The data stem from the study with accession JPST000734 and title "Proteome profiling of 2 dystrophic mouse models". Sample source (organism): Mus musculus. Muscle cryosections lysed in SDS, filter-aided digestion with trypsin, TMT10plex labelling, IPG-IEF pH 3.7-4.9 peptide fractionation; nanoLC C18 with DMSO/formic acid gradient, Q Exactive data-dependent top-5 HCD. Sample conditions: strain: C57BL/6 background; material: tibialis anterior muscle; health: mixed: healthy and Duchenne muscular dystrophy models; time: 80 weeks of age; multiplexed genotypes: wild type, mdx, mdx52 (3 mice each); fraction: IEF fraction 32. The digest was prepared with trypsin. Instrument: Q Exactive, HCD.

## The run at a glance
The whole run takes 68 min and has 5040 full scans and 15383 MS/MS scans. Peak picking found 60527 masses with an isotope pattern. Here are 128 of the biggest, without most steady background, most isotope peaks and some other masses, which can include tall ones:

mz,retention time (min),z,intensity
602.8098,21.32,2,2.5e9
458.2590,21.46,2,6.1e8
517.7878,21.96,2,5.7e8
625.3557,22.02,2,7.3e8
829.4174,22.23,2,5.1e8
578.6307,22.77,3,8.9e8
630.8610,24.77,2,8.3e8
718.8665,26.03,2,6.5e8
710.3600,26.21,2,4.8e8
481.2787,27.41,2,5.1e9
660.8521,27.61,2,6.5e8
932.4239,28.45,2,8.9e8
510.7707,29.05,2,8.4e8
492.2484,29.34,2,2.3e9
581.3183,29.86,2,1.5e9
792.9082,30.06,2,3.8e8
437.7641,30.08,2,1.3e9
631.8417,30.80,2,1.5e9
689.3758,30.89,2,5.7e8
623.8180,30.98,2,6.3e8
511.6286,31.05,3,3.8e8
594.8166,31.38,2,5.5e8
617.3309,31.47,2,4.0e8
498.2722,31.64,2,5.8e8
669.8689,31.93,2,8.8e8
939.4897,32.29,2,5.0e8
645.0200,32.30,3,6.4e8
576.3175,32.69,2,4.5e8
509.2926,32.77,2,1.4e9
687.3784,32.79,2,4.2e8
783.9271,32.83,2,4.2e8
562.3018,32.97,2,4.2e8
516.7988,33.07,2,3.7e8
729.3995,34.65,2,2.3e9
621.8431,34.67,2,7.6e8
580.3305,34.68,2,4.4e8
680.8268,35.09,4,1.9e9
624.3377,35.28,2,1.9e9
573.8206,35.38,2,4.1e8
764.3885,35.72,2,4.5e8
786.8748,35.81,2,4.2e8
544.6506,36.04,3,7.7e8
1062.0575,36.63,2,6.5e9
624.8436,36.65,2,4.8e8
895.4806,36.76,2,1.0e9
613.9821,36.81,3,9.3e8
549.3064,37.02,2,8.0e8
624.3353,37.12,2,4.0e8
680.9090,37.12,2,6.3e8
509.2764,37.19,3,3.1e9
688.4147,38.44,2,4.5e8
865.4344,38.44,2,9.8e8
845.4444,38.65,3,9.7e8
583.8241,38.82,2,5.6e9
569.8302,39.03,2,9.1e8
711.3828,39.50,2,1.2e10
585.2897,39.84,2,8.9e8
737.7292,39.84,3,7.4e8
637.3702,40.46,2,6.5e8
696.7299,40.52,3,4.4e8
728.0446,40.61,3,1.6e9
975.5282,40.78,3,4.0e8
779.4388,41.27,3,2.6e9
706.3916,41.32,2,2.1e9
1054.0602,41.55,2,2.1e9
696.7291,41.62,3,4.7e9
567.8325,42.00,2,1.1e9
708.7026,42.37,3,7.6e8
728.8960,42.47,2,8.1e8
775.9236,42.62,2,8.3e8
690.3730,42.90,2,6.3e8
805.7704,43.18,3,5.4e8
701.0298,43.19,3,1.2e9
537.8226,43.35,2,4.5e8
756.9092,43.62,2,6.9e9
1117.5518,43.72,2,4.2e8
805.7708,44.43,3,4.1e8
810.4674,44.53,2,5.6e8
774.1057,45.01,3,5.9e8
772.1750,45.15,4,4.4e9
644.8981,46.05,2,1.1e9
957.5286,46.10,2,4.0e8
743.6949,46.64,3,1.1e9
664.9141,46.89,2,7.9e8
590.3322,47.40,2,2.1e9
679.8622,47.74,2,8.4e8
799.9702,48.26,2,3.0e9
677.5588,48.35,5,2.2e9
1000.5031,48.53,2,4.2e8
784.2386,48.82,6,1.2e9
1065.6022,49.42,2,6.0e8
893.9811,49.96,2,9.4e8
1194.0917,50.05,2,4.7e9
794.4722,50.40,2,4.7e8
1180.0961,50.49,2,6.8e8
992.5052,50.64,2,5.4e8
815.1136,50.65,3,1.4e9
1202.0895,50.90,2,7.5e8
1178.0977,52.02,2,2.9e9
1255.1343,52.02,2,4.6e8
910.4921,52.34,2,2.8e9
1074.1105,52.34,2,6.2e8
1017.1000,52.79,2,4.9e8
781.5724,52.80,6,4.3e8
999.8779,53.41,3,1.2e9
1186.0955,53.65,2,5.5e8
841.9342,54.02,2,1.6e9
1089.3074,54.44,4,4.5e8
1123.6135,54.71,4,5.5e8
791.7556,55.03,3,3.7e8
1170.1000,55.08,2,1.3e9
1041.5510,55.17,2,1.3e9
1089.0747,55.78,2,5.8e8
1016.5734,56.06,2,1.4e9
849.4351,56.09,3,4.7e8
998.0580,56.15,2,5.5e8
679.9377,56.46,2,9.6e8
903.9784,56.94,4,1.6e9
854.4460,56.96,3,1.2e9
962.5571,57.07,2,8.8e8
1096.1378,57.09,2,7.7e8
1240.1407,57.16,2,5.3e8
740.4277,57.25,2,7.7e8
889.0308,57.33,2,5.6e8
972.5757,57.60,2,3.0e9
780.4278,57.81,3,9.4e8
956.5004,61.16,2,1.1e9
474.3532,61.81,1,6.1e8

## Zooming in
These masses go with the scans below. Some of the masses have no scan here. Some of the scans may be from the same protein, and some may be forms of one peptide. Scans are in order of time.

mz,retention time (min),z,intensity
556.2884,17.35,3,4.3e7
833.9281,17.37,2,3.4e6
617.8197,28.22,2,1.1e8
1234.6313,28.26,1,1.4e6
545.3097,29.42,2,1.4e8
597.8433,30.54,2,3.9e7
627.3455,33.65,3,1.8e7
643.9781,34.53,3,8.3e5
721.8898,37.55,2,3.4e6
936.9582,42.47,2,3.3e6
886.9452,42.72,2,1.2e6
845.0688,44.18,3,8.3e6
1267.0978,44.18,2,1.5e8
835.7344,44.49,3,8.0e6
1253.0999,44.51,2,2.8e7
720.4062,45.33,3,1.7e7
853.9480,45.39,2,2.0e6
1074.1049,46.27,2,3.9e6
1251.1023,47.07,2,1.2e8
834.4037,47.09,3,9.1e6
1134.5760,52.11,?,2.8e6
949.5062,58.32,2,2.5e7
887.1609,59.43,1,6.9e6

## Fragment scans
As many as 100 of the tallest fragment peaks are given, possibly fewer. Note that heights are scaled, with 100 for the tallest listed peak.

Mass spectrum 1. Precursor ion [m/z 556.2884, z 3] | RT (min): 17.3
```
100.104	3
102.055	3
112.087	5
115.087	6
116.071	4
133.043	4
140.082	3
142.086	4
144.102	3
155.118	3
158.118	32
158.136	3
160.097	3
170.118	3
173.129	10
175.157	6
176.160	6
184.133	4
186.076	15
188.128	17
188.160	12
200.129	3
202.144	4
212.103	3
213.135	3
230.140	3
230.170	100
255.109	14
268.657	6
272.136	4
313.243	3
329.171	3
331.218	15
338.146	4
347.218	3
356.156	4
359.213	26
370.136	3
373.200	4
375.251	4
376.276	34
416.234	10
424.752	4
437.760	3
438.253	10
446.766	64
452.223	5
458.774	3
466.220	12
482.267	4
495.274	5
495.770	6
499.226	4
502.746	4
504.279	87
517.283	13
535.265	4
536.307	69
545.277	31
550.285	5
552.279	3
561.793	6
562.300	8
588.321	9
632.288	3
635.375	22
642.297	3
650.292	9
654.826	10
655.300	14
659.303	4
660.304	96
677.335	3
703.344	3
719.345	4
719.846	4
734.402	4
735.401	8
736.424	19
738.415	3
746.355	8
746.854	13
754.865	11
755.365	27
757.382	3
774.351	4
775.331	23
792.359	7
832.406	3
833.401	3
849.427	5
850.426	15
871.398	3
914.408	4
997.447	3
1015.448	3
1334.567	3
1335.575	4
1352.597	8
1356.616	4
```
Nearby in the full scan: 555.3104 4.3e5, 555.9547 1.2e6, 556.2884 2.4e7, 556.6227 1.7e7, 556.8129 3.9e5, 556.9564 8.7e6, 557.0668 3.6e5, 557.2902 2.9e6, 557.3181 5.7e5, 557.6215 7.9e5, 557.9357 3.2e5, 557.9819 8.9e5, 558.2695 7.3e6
Shortlist:
- (+229.16)-EGEDDRTVC(+57.02)K(+229.16)	99%
From: Clusterin (Clu, Q06890)
Explained peaks: 376.276: y1; 536.307: y2; 268.657: y2(2+); 635.375: y3; 736.424: y4; 446.766: y5(2+); 504.279: y6(2+); 561.793: y7(2+); 654.826: y9(2+); 359.213: b1; 416.234: b2; 545.277: b3; 660.304: b4; 775.331: b5; 466.220: b6(2+); 437.760: y5-18(2+); 438.253: y5-17(2+); 495.274: y6-18(2+); 495.770: y6-17(2+); 642.297: b4-18; 914.408: b6-17; 1015.448: b7-17; 331.218: a1; 517.283: a3; 550.285: prec-18(3+); 272.136: int(DR); 102.055: immonium E; 112.087: immonium R-17; 133.043: immonium C(cam); 230.170: tag ion; 562.300: y7(2+)+i

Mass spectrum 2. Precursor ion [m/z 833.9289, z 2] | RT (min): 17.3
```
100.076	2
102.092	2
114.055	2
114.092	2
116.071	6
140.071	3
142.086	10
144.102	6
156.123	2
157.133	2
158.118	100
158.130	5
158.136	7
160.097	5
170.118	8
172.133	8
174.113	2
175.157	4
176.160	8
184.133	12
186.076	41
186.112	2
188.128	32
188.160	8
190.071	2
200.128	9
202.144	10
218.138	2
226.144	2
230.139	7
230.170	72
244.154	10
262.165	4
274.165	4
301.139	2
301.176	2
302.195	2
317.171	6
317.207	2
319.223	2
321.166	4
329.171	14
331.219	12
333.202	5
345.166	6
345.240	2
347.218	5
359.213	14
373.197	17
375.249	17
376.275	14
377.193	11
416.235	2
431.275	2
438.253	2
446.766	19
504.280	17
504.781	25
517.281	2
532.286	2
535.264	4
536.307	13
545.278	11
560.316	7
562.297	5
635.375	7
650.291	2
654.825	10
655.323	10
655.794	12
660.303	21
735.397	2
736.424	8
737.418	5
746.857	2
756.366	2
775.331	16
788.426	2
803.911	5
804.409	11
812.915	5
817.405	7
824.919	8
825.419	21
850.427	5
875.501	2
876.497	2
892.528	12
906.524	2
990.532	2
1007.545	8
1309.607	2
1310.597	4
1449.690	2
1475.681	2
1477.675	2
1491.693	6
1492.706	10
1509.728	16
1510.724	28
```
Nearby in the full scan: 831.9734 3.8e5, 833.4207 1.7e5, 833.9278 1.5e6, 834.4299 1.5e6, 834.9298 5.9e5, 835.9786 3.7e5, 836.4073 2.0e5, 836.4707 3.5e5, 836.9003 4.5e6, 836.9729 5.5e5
The same neutral mass as scan 1, at another charge and at about the same time. The peaks in common include scan 1's b5, y1, y2, y3, y4, y5(2+), y6(2+) and y9(2+).
Shortlist:
- (+229.16)-EGEDDRTVC(+57.02)K(+229.16)	99%
From: Clusterin (Clu, Q06890)
Explained peaks: 376.275: y1; 536.307: y2; 635.375: y3; 736.424: y4; 892.528: y5; 446.766: y5(2+); 1007.545: y6; 504.280: y6(2+); 654.825: y9(2+); 359.213: b1; 416.235: b2; 545.278: b3; 660.303: b4; 775.331: b5; 875.501: y5-17; 438.253: y5-17(2+); 990.532: y6-17; 331.219: a1; 517.281: a3; 824.919: prec-18(2+); 825.419: prec-17(2+); 230.170: tag ion; 655.323: y9(2+)+i; 876.497: y5-17+i

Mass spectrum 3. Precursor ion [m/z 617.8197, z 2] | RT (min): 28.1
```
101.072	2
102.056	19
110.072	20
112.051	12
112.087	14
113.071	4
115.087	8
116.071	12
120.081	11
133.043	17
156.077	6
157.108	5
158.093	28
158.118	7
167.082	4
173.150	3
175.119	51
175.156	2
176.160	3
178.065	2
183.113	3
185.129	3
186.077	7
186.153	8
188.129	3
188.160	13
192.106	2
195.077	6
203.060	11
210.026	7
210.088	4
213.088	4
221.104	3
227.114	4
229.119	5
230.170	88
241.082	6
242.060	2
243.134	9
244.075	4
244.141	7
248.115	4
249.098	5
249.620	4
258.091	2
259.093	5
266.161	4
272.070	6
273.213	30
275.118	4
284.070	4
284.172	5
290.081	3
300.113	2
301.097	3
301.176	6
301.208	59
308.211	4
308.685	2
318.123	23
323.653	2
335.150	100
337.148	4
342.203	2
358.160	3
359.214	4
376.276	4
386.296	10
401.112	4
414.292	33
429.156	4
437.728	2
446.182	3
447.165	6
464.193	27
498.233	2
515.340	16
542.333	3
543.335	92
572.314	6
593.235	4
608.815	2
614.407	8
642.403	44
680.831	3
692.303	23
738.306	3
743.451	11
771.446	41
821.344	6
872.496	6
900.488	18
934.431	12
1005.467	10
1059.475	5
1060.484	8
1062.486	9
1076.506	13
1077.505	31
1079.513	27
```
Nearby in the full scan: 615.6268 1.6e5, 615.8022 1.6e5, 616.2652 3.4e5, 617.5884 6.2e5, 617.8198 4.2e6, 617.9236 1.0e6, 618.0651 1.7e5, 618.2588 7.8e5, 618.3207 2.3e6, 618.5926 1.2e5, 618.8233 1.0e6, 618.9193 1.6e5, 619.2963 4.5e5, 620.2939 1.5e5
Shortlist:
- (+229.16)-ALEVEEC(+57.02)R	99%
From: Basement membrane-specific heparan sulfate proteoglycan core protein (Hspg2, Q05793)
Explained peaks: 175.119: y1; 335.150: y2; 464.193: y3; 593.235: y4; 692.303: y5; 821.344: y6; 934.431: y7; 301.208: b1; 414.292: b2; 543.335: b3; 642.403: b4; 771.446: b5; 900.488: b6; 157.108: y1-18; 158.093: y1-17; 318.123: y2-17; 446.182: y3-18; 447.165: y3-17; 273.213: a1; 386.296: a2; 515.340: a3; 614.407: a4; 743.451: a5; 872.496: a6; 608.815: prec-18(2+); 229.119: int(EV); 241.082: int(EE-18); 243.134: int(LE); 259.093: int(EE); 272.070: int(EC(+57.02)-18); 290.081: int(EC(+57.02)); 342.203: int(LEV); 358.160: int(EVE); 102.056: immonium E; 112.087: immonium R-17; 133.043: immonium C(cam); 230.170: tag ion

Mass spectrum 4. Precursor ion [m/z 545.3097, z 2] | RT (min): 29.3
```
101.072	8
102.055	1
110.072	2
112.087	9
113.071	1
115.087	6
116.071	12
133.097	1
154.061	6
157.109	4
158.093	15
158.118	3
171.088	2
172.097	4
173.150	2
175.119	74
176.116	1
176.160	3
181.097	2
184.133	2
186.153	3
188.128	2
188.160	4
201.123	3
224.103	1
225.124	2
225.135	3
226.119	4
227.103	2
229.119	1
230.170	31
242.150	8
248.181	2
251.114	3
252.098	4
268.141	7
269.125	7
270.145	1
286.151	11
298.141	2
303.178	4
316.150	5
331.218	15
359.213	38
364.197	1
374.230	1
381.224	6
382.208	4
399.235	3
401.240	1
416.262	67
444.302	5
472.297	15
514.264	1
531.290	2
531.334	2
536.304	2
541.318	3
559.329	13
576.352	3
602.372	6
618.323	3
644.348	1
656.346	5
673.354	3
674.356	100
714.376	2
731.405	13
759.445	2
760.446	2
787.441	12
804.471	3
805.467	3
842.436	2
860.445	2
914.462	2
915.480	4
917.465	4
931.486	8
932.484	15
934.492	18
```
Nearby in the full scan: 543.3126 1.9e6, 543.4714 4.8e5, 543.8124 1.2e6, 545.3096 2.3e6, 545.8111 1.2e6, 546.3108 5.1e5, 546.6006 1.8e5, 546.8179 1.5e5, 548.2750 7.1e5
Shortlist:
- (+229.16)-ELSDLQR	50%
- (+229.16)-EISDIQR	50%
The I/L forms fit the peaks equally well.
From: Ubiquitin-conjugating enzyme E2 D1 (Ube2d1, P61080) (or a close relative)
Explained peaks, taking the likeliest candidate: 175.119: y1; 303.178: y2; 416.262: y3; 531.290: y4; 618.323: y5; 731.405: y6; 359.213: b1; 472.297: b2; 559.329: b3; 674.356: b4; 787.441: b5; 157.109: y1-18; 158.093: y1-17; 286.151: y2-17; 399.235: y3-17; 514.264: y4-17; 714.376: y6-17; 541.318: b3-18; 656.346: b4-18; 331.218: a1; 444.302: a2; 531.334: a3; 759.445: a5; 536.304: prec-18(2+); 201.123: int(LS); 229.119: int(DL); 242.150: int(LQ); 298.141: int(LSD-18); 316.150: int(LSD); 101.072: immonium Q; 102.055: immonium E; 112.087: immonium R-17; 230.170: tag ion

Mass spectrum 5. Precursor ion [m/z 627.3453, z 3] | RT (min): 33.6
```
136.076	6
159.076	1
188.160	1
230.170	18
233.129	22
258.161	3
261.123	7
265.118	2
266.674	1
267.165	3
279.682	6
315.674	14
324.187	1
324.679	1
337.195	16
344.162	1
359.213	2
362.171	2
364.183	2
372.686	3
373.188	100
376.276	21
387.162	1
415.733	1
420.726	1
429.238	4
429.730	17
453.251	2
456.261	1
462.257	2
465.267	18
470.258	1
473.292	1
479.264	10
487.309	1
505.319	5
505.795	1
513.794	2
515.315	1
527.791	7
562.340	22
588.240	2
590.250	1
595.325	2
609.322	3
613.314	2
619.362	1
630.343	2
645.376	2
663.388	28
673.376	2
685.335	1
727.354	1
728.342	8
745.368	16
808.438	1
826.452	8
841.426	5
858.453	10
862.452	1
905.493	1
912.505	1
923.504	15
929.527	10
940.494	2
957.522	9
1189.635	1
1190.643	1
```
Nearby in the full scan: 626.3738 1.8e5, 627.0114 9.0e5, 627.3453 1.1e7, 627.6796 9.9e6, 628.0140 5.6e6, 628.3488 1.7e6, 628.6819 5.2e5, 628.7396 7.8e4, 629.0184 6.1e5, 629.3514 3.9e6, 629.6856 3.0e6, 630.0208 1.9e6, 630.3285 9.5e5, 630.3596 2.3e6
Shortlist:
- (+229.16)-ERDDLVPYTGEK(+229.16)	98%
From: Tropomodulin-4 (Tmod4, Q9JLH8)
Explained peaks: 376.276: y1; 505.319: y2; 562.340: y3; 663.388: y4; 826.452: y5; 923.504: y6; 462.257: y6(2+); 359.213: b1; 515.315: b2; 258.161: b2(2+); 630.343: b3; 315.674: b3(2+); 745.368: b4; 373.188: b4(2+); 858.453: b5; 429.730: b5(2+); 957.522: b6; 479.264: b6(2+); 527.791: b7(2+); 609.322: b8(2+); 487.309: y2-18; 645.376: y4-18; 808.438: y5-18; 905.493: y6-18; 453.251: y6-18(2+); 613.314: b3-17; 727.354: b4-18; 728.342: b4-17; 364.183: b4-18(2+); 841.426: b5-17; 420.726: b5-18(2+); 940.494: b6-17; 470.258: b6-18(2+); 929.527: a6; 159.076: int(TG); 233.129: int(PY-28); 261.123: int(PY); 265.118: int(YT); 344.162: int(PYT-18); 362.171: int(PYT); 387.162: int(RDD); 136.076: immonium Y; 230.170: tag ion

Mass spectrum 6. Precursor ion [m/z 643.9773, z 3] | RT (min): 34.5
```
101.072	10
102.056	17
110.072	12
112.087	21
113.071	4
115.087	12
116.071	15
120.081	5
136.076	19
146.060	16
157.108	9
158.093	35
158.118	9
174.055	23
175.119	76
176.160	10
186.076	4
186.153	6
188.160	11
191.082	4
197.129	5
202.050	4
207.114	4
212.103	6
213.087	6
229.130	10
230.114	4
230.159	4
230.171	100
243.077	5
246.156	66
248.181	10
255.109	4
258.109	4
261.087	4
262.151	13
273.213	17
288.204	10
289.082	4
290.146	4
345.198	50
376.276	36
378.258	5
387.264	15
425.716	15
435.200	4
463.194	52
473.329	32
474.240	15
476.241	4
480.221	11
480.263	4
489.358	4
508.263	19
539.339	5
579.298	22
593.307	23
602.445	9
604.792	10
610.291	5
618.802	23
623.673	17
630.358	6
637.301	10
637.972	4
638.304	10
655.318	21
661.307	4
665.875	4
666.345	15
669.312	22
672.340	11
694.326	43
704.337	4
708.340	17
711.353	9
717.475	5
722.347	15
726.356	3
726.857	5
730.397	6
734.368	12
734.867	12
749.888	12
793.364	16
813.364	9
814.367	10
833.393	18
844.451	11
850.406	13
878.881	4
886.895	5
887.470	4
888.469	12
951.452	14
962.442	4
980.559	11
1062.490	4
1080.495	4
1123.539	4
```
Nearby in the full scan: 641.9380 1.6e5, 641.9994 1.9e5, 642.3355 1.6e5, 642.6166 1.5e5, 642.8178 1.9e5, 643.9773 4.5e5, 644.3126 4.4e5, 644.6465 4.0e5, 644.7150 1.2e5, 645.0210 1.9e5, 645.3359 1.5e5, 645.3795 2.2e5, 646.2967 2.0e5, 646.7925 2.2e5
Shortlist:
- (+229.16)-DYADRETQELW(+31.99)SR	90%
From: Fructosamine-3-kinase (Fn3k, Q9ER35)
Explained peaks: 175.119: y1; 262.151: y2; 480.221: y3; 593.307: y4; 722.347: y5; 850.406: y6; 951.452: y7; 618.802: y9(2+); 793.364: y12(2+); 345.198: b1; 508.263: b2; 579.298: b3; 694.326: b4; 425.716: b5(2+); 604.792: b8(2+); 669.312: b9(2+); 157.108: y1-18; 158.093: y1-17; 463.194: y3-17; 704.337: y5-18; 610.291: y9-17(2+); 833.393: b5-17; 962.442: b6-17; 480.263: a2; 637.972: prec-18(3+); 638.304: prec-17(3+); 101.072: immonium Q; 102.056: immonium E; 112.087: immonium R-17; 136.076: immonium Y; 230.171: tag ion

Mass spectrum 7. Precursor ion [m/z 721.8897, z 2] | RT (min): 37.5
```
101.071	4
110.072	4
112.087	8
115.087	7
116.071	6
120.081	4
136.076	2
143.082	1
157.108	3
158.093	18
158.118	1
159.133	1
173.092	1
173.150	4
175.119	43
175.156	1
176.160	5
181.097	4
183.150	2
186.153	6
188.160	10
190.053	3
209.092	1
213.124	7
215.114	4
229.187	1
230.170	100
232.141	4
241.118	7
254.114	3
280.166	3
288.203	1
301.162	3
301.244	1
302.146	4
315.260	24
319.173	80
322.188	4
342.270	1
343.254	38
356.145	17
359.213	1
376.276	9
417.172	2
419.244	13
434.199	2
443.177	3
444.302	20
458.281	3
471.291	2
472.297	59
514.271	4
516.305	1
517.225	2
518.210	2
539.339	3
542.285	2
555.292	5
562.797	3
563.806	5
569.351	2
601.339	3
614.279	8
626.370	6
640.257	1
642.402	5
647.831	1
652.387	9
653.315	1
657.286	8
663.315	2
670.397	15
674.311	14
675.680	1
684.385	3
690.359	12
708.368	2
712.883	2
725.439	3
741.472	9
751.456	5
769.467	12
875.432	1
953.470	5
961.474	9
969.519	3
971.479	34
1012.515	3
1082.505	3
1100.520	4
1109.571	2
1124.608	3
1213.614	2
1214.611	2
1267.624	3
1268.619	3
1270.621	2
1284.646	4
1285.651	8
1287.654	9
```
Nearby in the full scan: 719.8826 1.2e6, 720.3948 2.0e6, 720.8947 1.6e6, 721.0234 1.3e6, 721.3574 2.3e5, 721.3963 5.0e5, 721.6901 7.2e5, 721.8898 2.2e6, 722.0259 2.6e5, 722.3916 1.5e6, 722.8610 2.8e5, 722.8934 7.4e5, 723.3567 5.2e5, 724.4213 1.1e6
Shortlist:
- (+229.16)-LEPTVPE(+14.02)DSGR	90%
From: Basement membrane-specific heparan sulfate proteoglycan core protein (Hspg2, Q05793)
Explained peaks: 175.119: y1; 232.141: y2; 319.173: y3; 434.199: y4; 674.311: y6; 971.479: y9; 1100.520: y10; 343.254: b1; 472.297: b2; 569.351: b3; 670.397: b4; 769.467: b5; 1124.608: b8; 157.108: y1-18; 158.093: y1-17; 215.114: y2-17; 301.162: y3-18; 302.146: y3-17; 417.172: y4-17; 657.286: y6-17; 953.470: y9-18; 1082.505: y10-18; 652.387: b4-18; 751.456: b5-18; 315.260: a1; 444.302: a2; 642.402: a4; 741.472: a5; 712.883: prec-18(2+); 213.124: int(PE(+14.02)-28); 241.118: int(PE(+14.02)); 356.145: int(PE(+14.02)D); 443.177: int(PE(+14.02)DS); 653.315: int(PTVPE(+14.02)D); 112.087: immonium R-17; 230.170: tag ion

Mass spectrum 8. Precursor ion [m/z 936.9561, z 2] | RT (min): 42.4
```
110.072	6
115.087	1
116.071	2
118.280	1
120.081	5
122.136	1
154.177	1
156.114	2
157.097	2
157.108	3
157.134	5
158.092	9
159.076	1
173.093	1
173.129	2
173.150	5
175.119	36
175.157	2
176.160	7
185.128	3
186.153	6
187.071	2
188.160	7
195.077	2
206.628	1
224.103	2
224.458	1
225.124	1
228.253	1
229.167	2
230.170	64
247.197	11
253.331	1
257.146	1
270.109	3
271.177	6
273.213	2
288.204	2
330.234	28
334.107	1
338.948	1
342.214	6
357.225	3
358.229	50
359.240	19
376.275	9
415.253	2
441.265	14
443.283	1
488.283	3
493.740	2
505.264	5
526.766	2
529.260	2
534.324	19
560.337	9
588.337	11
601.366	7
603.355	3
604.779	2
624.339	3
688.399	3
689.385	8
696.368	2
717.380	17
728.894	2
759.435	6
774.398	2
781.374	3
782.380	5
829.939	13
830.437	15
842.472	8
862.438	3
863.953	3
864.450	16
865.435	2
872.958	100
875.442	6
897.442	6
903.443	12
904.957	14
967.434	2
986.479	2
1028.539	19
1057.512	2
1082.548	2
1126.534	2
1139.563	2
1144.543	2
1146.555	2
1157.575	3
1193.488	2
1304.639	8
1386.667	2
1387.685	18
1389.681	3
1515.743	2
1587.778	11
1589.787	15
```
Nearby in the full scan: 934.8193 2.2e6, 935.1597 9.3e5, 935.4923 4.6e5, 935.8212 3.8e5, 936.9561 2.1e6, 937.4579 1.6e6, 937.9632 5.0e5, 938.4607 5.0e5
Shortlist:
- (+229.16)-QM(+15.99)FEGEM(+15.99)ASLEALR	99%
From: Fructosamine-3-kinase (Fn3k, Q9ER35)
Explained peaks: 175.119: y1; 288.204: y2; 359.240: y3; 488.283: y4; 601.366: y5; 688.399: y6; 759.435: y7; 358.229: b1; 505.264: b2; 781.374: b4; 967.434: b6; 157.108: y1-18; 158.092: y1-17; 271.177: y2-17; 342.214: y3-17; 842.472: y8-64; 1028.539: y10-64; 1157.575: y11-64; 1304.639: y12-64; 441.265: b2-64; 588.337: b3-64; 717.380: b4-64; 774.398: b5-64; 903.443: b6-64; 330.234: a1; 624.339: a3; 904.957: prec-64(2+); 334.107: int(GEM(+15.99)); 120.081: immonium F; 230.170: tag ion

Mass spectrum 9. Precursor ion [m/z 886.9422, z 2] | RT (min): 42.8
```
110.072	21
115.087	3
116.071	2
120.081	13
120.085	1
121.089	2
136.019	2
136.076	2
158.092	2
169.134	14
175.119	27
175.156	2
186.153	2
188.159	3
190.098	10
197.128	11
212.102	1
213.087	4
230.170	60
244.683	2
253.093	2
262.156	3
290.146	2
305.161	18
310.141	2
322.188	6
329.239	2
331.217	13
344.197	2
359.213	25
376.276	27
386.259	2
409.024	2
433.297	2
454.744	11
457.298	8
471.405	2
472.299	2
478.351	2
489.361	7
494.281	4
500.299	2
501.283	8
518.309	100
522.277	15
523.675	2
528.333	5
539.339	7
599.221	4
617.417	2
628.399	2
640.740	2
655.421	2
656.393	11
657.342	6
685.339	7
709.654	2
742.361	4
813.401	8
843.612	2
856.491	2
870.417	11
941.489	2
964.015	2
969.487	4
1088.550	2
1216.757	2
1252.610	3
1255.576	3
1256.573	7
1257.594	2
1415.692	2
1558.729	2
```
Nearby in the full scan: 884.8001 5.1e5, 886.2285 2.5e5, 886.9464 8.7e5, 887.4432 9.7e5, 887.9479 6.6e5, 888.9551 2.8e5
Shortlist:
- (+229.16)-EYYGAGVNGDPVFR	99%
From: N-acetylmuramoyl-L-alanine amidase (Pglyrp2, Q8VCS0)
Explained peaks: 175.119: y1; 322.188: y2; 518.309: y4; 1088.550: y11; 359.213: b1; 522.277: b2; 685.339: b3; 742.361: b4; 813.401: b5; 870.417: b6; 969.487: b7; 1255.576: b10; 158.092: y1-17; 305.161: y2-17; 500.299: y4-18; 501.283: y4-17; 331.217: a1; 494.281: a2; 657.342: a3; 941.489: a7; 169.134: int(PV-28); 197.128: int(PV); 213.087: int(DP); 344.197: int(PVF); 120.081: immonium F; 136.076: immonium Y; 230.170: tag ion

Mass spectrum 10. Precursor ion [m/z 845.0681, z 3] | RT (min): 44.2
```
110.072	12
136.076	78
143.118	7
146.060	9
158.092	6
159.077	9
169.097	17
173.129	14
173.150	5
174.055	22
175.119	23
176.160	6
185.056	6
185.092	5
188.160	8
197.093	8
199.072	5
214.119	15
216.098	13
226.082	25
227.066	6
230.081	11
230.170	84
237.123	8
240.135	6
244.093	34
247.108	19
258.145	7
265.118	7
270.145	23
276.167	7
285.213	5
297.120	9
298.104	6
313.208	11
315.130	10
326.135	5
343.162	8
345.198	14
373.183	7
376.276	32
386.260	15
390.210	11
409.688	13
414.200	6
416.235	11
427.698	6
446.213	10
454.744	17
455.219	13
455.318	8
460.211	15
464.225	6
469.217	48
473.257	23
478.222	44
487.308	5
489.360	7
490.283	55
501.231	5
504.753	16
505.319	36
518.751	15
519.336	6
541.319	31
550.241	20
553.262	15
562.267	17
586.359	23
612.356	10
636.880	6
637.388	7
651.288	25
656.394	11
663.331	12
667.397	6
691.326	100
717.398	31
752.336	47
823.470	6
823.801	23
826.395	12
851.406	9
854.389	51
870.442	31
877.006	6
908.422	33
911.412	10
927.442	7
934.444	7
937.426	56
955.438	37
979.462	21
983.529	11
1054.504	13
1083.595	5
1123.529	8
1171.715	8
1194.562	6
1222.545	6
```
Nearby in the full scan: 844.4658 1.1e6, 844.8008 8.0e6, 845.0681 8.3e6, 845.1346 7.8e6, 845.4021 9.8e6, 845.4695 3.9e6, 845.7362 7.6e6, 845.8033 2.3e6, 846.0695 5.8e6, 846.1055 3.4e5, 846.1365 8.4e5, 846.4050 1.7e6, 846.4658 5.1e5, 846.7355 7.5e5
Shortlist:
- (+229.16)-DAGW(+31.99)YTVSAVNEAGVTTC(+57.02)NTR	90%
From: Myotilin (Myot, Q9JIF9)
Explained peaks: 175.119: y1; 276.167: y2; 390.210: y3; 550.241: y4; 651.288: y5; 752.336: y6; 851.406: y7; 908.422: y8; 979.462: y9; 1222.545: y11; 345.198: b1; 416.235: b2; 473.257: b3; 691.326: b4; 854.389: b5; 955.438: b6; 1054.504: b7; 158.092: y1-17; 373.183: y3-17; 937.426: b6-18; 1123.529: b8-18; 1194.562: b9-18; 663.331: a4; 826.395: a5; 927.442: a6; 240.135: int(VSA-18); 258.145: int(VSA); 297.120: int(NEA-18); 315.130: int(NEA); 343.162: int(VNE); 414.200: int(AVNE); 136.076: immonium Y; 230.170: tag ion

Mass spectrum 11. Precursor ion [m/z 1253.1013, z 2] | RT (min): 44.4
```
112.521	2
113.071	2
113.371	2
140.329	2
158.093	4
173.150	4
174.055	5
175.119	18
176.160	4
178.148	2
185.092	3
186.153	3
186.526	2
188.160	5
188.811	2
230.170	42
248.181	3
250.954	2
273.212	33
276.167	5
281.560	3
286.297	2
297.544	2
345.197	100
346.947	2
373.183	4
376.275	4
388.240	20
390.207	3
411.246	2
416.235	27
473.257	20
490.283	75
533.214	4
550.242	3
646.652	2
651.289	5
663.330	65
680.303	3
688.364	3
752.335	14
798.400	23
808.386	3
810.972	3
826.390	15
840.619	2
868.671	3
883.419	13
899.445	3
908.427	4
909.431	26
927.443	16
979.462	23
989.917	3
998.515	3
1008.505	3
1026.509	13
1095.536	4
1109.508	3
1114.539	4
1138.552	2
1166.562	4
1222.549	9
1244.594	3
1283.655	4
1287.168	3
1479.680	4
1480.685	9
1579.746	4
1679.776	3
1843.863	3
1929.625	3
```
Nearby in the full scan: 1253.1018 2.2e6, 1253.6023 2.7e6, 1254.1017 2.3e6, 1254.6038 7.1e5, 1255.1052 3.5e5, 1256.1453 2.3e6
Compared with scan 10, this peptide measures about 27.99 Da lighter. Shared peaks include scan 10's y2, y3, y4, y5, y6, y8, y9 and y11. Moved by the same mass: that scan's b4 to 663.330, b5 to 826.390, b6 to 927.443, b7 to 1026.509.
Shortlist:
- (+229.16)-DAGW(+3.99)YTVSAVNEAGVTTC(+57.02)NTR	90%
From: Myotilin (Myot, Q9JIF9)
Explained peaks: 175.119: y1; 276.167: y2; 390.207: y3; 550.242: y4; 651.289: y5; 752.335: y6; 908.427: y8; 979.462: y9; 1222.549: y11; 1479.680: y14; 345.197: b1; 416.235: b2; 473.257: b3; 663.330: b4; 826.390: b5; 927.443: b6; 1026.509: b7; 1283.655: b10; 158.093: y1-17; 373.183: y3-17; 533.214: y4-17; 808.386: b5-18; 909.431: b6-18; 1008.505: b7-18; 1095.536: b8-18; 1166.562: b9-18; 388.240: a2; 798.400: a5; 899.445: a6; 998.515: a7; 1244.594: prec-17(2+); 230.170: tag ion

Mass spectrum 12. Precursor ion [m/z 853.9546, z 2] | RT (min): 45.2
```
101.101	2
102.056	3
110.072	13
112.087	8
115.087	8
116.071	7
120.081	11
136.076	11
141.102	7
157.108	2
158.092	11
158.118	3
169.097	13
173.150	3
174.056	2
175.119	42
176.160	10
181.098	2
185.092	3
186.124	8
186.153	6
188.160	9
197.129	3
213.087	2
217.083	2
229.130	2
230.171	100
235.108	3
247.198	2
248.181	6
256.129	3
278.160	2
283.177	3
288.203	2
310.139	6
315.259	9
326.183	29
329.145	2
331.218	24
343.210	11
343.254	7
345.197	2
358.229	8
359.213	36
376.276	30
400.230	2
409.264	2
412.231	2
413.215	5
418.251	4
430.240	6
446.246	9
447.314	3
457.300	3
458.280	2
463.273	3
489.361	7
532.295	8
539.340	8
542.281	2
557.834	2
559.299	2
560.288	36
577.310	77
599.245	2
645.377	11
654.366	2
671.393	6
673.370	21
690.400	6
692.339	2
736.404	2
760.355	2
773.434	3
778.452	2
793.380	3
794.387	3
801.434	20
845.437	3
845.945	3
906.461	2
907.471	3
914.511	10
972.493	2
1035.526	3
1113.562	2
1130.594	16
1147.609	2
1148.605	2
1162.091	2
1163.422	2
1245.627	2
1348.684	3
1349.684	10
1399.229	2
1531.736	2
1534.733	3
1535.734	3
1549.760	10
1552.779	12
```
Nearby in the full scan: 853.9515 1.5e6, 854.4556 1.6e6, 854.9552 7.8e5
Shortlist:
- (+229.16)-ESNLQLTDFSPAR	99%
From: Actin maturation protease (Actmap, J3QPC3)
Explained peaks: 175.119: y1; 343.210: y3; 430.240: y4; 577.310: y5; 692.339: y6; 793.380: y7; 906.461: y8; 1147.609: y10; 1348.684: y12; 359.213: b1; 446.246: b2; 560.288: b3; 673.370: b4; 801.434: b5; 914.511: b6; 1130.594: b8; 157.108: y1-18; 158.092: y1-17; 229.130: y2-17; 326.183: y3-17; 412.231: y4-18; 413.215: y4-17; 559.299: y5-18; 542.281: b3-18; 1113.562: b8-17; 331.218: a1; 418.251: a2; 532.295: a3; 645.377: a4; 773.434: a5; 845.437: prec-17(2+); 141.102: int(PA-28); 169.097: int(PA); 185.092: int(SP); 217.083: int(TD); 235.108: int(FS); 256.129: int(SPA); 102.056: immonium E; 112.087: immonium R-17; 120.081: immonium F; 230.171: tag ion; 845.945: prec-17(2+)+i; 1148.605: y10+i

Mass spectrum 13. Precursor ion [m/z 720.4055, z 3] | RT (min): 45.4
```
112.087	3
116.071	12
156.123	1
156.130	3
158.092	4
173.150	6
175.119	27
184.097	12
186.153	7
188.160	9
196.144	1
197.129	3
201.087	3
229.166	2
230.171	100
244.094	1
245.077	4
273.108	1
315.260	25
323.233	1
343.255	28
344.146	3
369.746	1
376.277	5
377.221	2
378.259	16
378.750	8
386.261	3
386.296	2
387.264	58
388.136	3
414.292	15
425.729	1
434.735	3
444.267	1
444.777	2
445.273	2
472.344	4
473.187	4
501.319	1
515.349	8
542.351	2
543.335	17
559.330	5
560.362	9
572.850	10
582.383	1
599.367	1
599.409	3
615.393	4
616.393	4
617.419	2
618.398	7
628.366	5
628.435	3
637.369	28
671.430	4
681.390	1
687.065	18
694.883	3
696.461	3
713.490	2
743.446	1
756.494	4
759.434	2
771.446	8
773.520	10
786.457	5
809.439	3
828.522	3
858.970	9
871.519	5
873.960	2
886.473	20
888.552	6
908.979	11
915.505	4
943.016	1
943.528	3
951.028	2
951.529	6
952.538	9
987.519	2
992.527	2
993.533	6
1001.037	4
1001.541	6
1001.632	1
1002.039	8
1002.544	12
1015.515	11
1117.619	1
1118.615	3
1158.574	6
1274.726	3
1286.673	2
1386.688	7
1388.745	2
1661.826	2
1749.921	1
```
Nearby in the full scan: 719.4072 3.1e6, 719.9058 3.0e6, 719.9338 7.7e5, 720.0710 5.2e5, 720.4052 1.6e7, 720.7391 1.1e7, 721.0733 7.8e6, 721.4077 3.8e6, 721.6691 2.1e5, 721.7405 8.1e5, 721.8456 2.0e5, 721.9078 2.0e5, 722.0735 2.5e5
Shortlist:
- (+229.16)-IAEK(+100.02)DEEIEQLK(+229.16)R	90%
From: Myosin-3 (Myh3, P13541)
Explained peaks: 175.119: y1; 323.233: y3(2+); 773.520: y4; 387.264: y4(2+); 572.850: y7(2+); 637.369: y8(2+); 694.883: y9(2+); 908.979: y12(2+); 343.255: b1; 414.292: b2; 543.335: b3; 771.446: b4; 886.473: b5; 1015.515: b6; 1386.688: b9; 158.092: y1-17; 628.435: y3-17; 756.494: y4-17; 378.750: y4-17(2+); 628.366: y8-18(2+); 377.221: b4-18(2+); 434.735: b5-18(2+); 315.260: a1; 386.296: a2; 743.446: a4; 987.519: a6; 201.087: int(AE); 245.077: int(DE); 344.146: int(K(+100.02)D); 473.187: int(EK(+100.02)D); 599.409: int(QLK(+229.16)); 112.087: immonium R-17; 230.171: tag ion

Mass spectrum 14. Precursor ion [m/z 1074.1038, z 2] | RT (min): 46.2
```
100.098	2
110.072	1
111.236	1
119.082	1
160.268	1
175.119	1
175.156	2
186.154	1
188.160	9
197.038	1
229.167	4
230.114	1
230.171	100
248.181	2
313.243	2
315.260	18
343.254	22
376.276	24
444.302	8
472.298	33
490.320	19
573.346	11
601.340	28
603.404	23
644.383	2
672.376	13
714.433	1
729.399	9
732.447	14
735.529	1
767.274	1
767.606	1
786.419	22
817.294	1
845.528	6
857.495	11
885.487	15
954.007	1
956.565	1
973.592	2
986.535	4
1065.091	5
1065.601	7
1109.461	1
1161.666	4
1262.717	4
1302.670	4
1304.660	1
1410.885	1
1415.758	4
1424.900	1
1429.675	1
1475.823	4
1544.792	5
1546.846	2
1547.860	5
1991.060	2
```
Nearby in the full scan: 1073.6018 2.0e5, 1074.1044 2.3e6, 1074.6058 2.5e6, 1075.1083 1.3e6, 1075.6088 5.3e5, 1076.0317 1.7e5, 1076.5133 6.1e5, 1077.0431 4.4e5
Shortlist:
- (+229.16)-LEEAGGVTSTQIELNK(+229.16)	99%
From: Myosin-3 (Myh3, P13541)
Explained peaks: 376.276: y1; 490.320: y2; 603.404: y3; 732.447: y4; 845.528: y5; 973.592: y6; 1161.666: y8; 1262.717: y9; 1475.823: y12; 343.254: b1; 472.298: b2; 601.340: b3; 672.376: b4; 729.399: b5; 786.419: b6; 885.487: b7; 986.535: b8; 1302.670: b11; 1415.758: b12; 1544.792: b13; 714.433: y4-18; 956.565: y6-17; 315.260: a1; 444.302: a2; 573.346: a3; 644.383: a4; 857.495: a7; 1065.091: prec-18(2+); 230.114: int(TQ); 230.171: tag ion; 1065.601: prec-18(2+)+i

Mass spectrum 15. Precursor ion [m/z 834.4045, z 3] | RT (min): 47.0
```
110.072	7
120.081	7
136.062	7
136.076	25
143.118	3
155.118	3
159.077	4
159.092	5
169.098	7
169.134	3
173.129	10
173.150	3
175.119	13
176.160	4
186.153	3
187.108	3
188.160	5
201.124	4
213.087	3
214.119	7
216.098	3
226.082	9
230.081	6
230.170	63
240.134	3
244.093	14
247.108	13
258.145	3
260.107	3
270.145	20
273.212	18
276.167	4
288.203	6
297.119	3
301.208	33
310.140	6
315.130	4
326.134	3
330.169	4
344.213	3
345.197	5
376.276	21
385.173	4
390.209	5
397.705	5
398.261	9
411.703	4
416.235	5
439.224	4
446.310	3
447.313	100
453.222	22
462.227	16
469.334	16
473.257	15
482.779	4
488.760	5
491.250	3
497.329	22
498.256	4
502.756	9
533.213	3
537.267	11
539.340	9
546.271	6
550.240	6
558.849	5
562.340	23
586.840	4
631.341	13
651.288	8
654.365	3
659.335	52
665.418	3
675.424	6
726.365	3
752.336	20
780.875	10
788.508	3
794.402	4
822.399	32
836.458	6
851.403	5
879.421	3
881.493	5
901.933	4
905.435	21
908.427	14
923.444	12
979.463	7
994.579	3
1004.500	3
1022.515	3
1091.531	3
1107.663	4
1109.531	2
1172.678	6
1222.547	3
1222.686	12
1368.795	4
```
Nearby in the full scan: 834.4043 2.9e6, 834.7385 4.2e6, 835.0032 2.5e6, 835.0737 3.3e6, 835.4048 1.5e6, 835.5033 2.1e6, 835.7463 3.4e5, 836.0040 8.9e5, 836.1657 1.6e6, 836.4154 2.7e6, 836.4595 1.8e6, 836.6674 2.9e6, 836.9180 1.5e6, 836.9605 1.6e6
Against scan 11, the neutral mass is about 4.00 Da lighter. Shared peaks include that scan's y2, y3, y4, y5, y6, y8, y9 and y11. Moved by the same mass: that scan's b4 to 659.335, b5 to 822.399, b6 to 923.444, b7 to 1022.515.
Shortlist:
- (+229.16)-DAGWYTVSAVNEAGVTTC(+57.02)NTR	99%
From: Myotilin (Myot, Q9JIF9)
Explained peaks: 175.119: y1; 276.167: y2; 390.209: y3; 550.240: y4; 651.288: y5; 752.336: y6; 851.403: y7; 908.427: y8; 979.463: y9; 1222.547: y11; 345.197: b1; 416.235: b2; 473.257: b3; 659.335: b4; 822.399: b5; 923.444: b6; 1022.515: b7; 533.213: y4-17; 780.875: y15-18(2+); 905.435: b6-18; 1004.500: b7-18; 1091.531: b8-18; 631.341: a4; 794.402: a5; 240.134: int(VSA-18); 258.145: int(VSA); 297.119: int(NEA-18); 315.130: int(NEA); 136.076: immonium Y; 159.092: immonium W; 230.170: tag ion

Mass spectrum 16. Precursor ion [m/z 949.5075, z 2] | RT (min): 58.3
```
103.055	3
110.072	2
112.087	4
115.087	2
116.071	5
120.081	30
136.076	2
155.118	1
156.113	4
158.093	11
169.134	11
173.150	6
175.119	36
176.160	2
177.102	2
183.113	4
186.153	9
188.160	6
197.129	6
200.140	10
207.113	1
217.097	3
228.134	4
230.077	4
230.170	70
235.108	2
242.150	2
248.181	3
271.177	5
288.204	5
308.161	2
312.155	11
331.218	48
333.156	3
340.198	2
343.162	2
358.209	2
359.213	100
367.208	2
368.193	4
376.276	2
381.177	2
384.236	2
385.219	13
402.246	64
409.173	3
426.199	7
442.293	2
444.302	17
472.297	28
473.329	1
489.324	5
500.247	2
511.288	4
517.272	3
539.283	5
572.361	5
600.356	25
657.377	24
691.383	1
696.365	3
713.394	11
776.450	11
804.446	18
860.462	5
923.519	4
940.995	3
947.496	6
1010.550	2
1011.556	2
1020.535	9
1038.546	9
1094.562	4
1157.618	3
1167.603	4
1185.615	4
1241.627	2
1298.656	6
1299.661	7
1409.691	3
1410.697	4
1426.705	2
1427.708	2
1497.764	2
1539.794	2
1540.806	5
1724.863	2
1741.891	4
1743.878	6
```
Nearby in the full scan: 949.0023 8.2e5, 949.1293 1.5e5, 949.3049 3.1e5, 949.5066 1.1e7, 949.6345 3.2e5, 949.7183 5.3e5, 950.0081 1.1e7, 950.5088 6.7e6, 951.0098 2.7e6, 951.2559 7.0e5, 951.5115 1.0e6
Shortlist:
- (+229.16)-EIQGFFSFPVDNLR	99%
From: Phosphoribosyl pyrophosphate synthase-associated protein 1 (Prpsap1, Q9D0M1)
Explained peaks: 175.119: y1; 288.204: y2; 402.246: y3; 517.272: y4; 713.394: y6; 860.462: y7; 947.496: y8; 1094.562: y9; 1241.627: y10; 1298.656: y11; 1426.705: y12; 1539.794: y13; 359.213: b1; 472.297: b2; 600.356: b3; 657.377: b4; 804.446: b5; 1038.546: b7; 1185.615: b8; 158.093: y1-17; 271.177: y2-17; 384.236: y3-18; 385.219: y3-17; 500.247: y4-17; 696.365: y6-17; 1409.691: y12-17; 1020.535: b7-18; 1167.603: b8-18; 331.218: a1; 444.302: a2; 572.361: a3; 776.450: a5; 1010.550: a7; 1157.618: a8; 940.995: prec-17(2+); 169.134: int(PV-28); 197.129: int(PV); 200.140: int(NL-28); 207.113: int(FS-28); 217.097: int(FS-18); 228.134: int(NL); 230.077: int(DN); 235.108: int(FS); 242.150: int(IQ); 312.155: int(PVD); 333.156: int(QGF); 343.162: int(DNL); 426.199: int(PVDN); 539.283: int(PVDNL); 112.087: immonium R-17; 120.081: immonium F; 230.170: tag ion; 1011.556: a7+i; 1299.661: y11+i; 1410.697: y12-17+i; 1427.708: y12+i

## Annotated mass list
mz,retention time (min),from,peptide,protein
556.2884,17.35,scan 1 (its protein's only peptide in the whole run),(+229.16)-EGEDDRTVC(+57.02)K(+229.16),Clu (rests on one peptide)
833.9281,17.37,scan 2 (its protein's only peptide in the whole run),(+229.16)-EGEDDRTVC(+57.02)K(+229.16),Clu (rests on one peptide)
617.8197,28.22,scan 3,(+229.16)-ALEVEEC(+57.02)R,Hspg2
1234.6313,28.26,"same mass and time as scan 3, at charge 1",(+229.16)-ALEVEEC(+57.02)R,Hspg2
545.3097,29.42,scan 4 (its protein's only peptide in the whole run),(+229.16)-ELSDLQR (I or L uncertain),Ube2d1 (or a close relative) (rests on one peptide)
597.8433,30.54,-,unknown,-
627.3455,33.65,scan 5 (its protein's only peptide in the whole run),(+229.16)-ERDDLVPYTGEK(+229.16),Tmod4 (rests on one peptide)
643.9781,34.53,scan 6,(+229.16)-DYADRETQELW(+31.99)SR,Fn3k
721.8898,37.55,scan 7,(+229.16)-LEPTVPE(+14.02)DSGR,Hspg2
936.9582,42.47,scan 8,(+229.16)-QM(+15.99)FEGEM(+15.99)ASLEALR,Fn3k
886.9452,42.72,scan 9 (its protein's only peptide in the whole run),(+229.16)-EYYGAGVNGDPVFR,Pglyrp2 (rests on one peptide)
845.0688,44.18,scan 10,(+229.16)-DAGW(+31.99)YTVSAVNEAGVTTC(+57.02)NTR,Myot
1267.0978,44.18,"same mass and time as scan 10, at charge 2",(+229.16)-DAGW(+31.99)YTVSAVNEAGVTTC(+57.02)NTR,Myot
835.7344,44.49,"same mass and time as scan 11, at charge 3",(+229.16)-DAGW(+3.99)YTVSAVNEAGVTTC(+57.02)NTR,Myot
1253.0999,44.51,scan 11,(+229.16)-DAGW(+3.99)YTVSAVNEAGVTTC(+57.02)NTR,Myot
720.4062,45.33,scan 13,(+229.16)-IAEK(+100.02)DEEIEQLK(+229.16)R,Myh3
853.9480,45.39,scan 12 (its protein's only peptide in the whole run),(+229.16)-ESNLQLTDFSPAR,Actmap (rests on one peptide)
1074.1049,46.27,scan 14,(+229.16)-LEEAGGVTSTQIELNK(+229.16),Myh3
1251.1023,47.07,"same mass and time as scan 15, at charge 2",(+229.16)-DAGWYTVSAVNEAGVTTC(+57.02)NTR,Myot
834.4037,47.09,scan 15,(+229.16)-DAGWYTVSAVNEAGVTTC(+57.02)NTR,Myot
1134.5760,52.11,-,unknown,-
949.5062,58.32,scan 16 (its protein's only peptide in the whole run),(+229.16)-EIQGFFSFPVDNLR,Prpsap1 (rests on one peptide)
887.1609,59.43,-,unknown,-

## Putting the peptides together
- Scans 3 and 7: 2 peptides of Basement membrane-specific heparan sulfate proteoglycan core protein (Hspg2, Q05793). These scans cover residues 1524-1531 and 2673-2683 of its 3707 residues.
- Scans 6 and 8: 2 peptides of Fructosamine-3-kinase (Fn3k, Q9ER35). These scans cover residues 50-63 and 183-195 of its 309 residues.
- Scans 13 and 14: 2 peptides of Myosin-3 (Myh3, P13541). These scans cover residues 1151-1166 and 1577-1589 of its 1940 residues.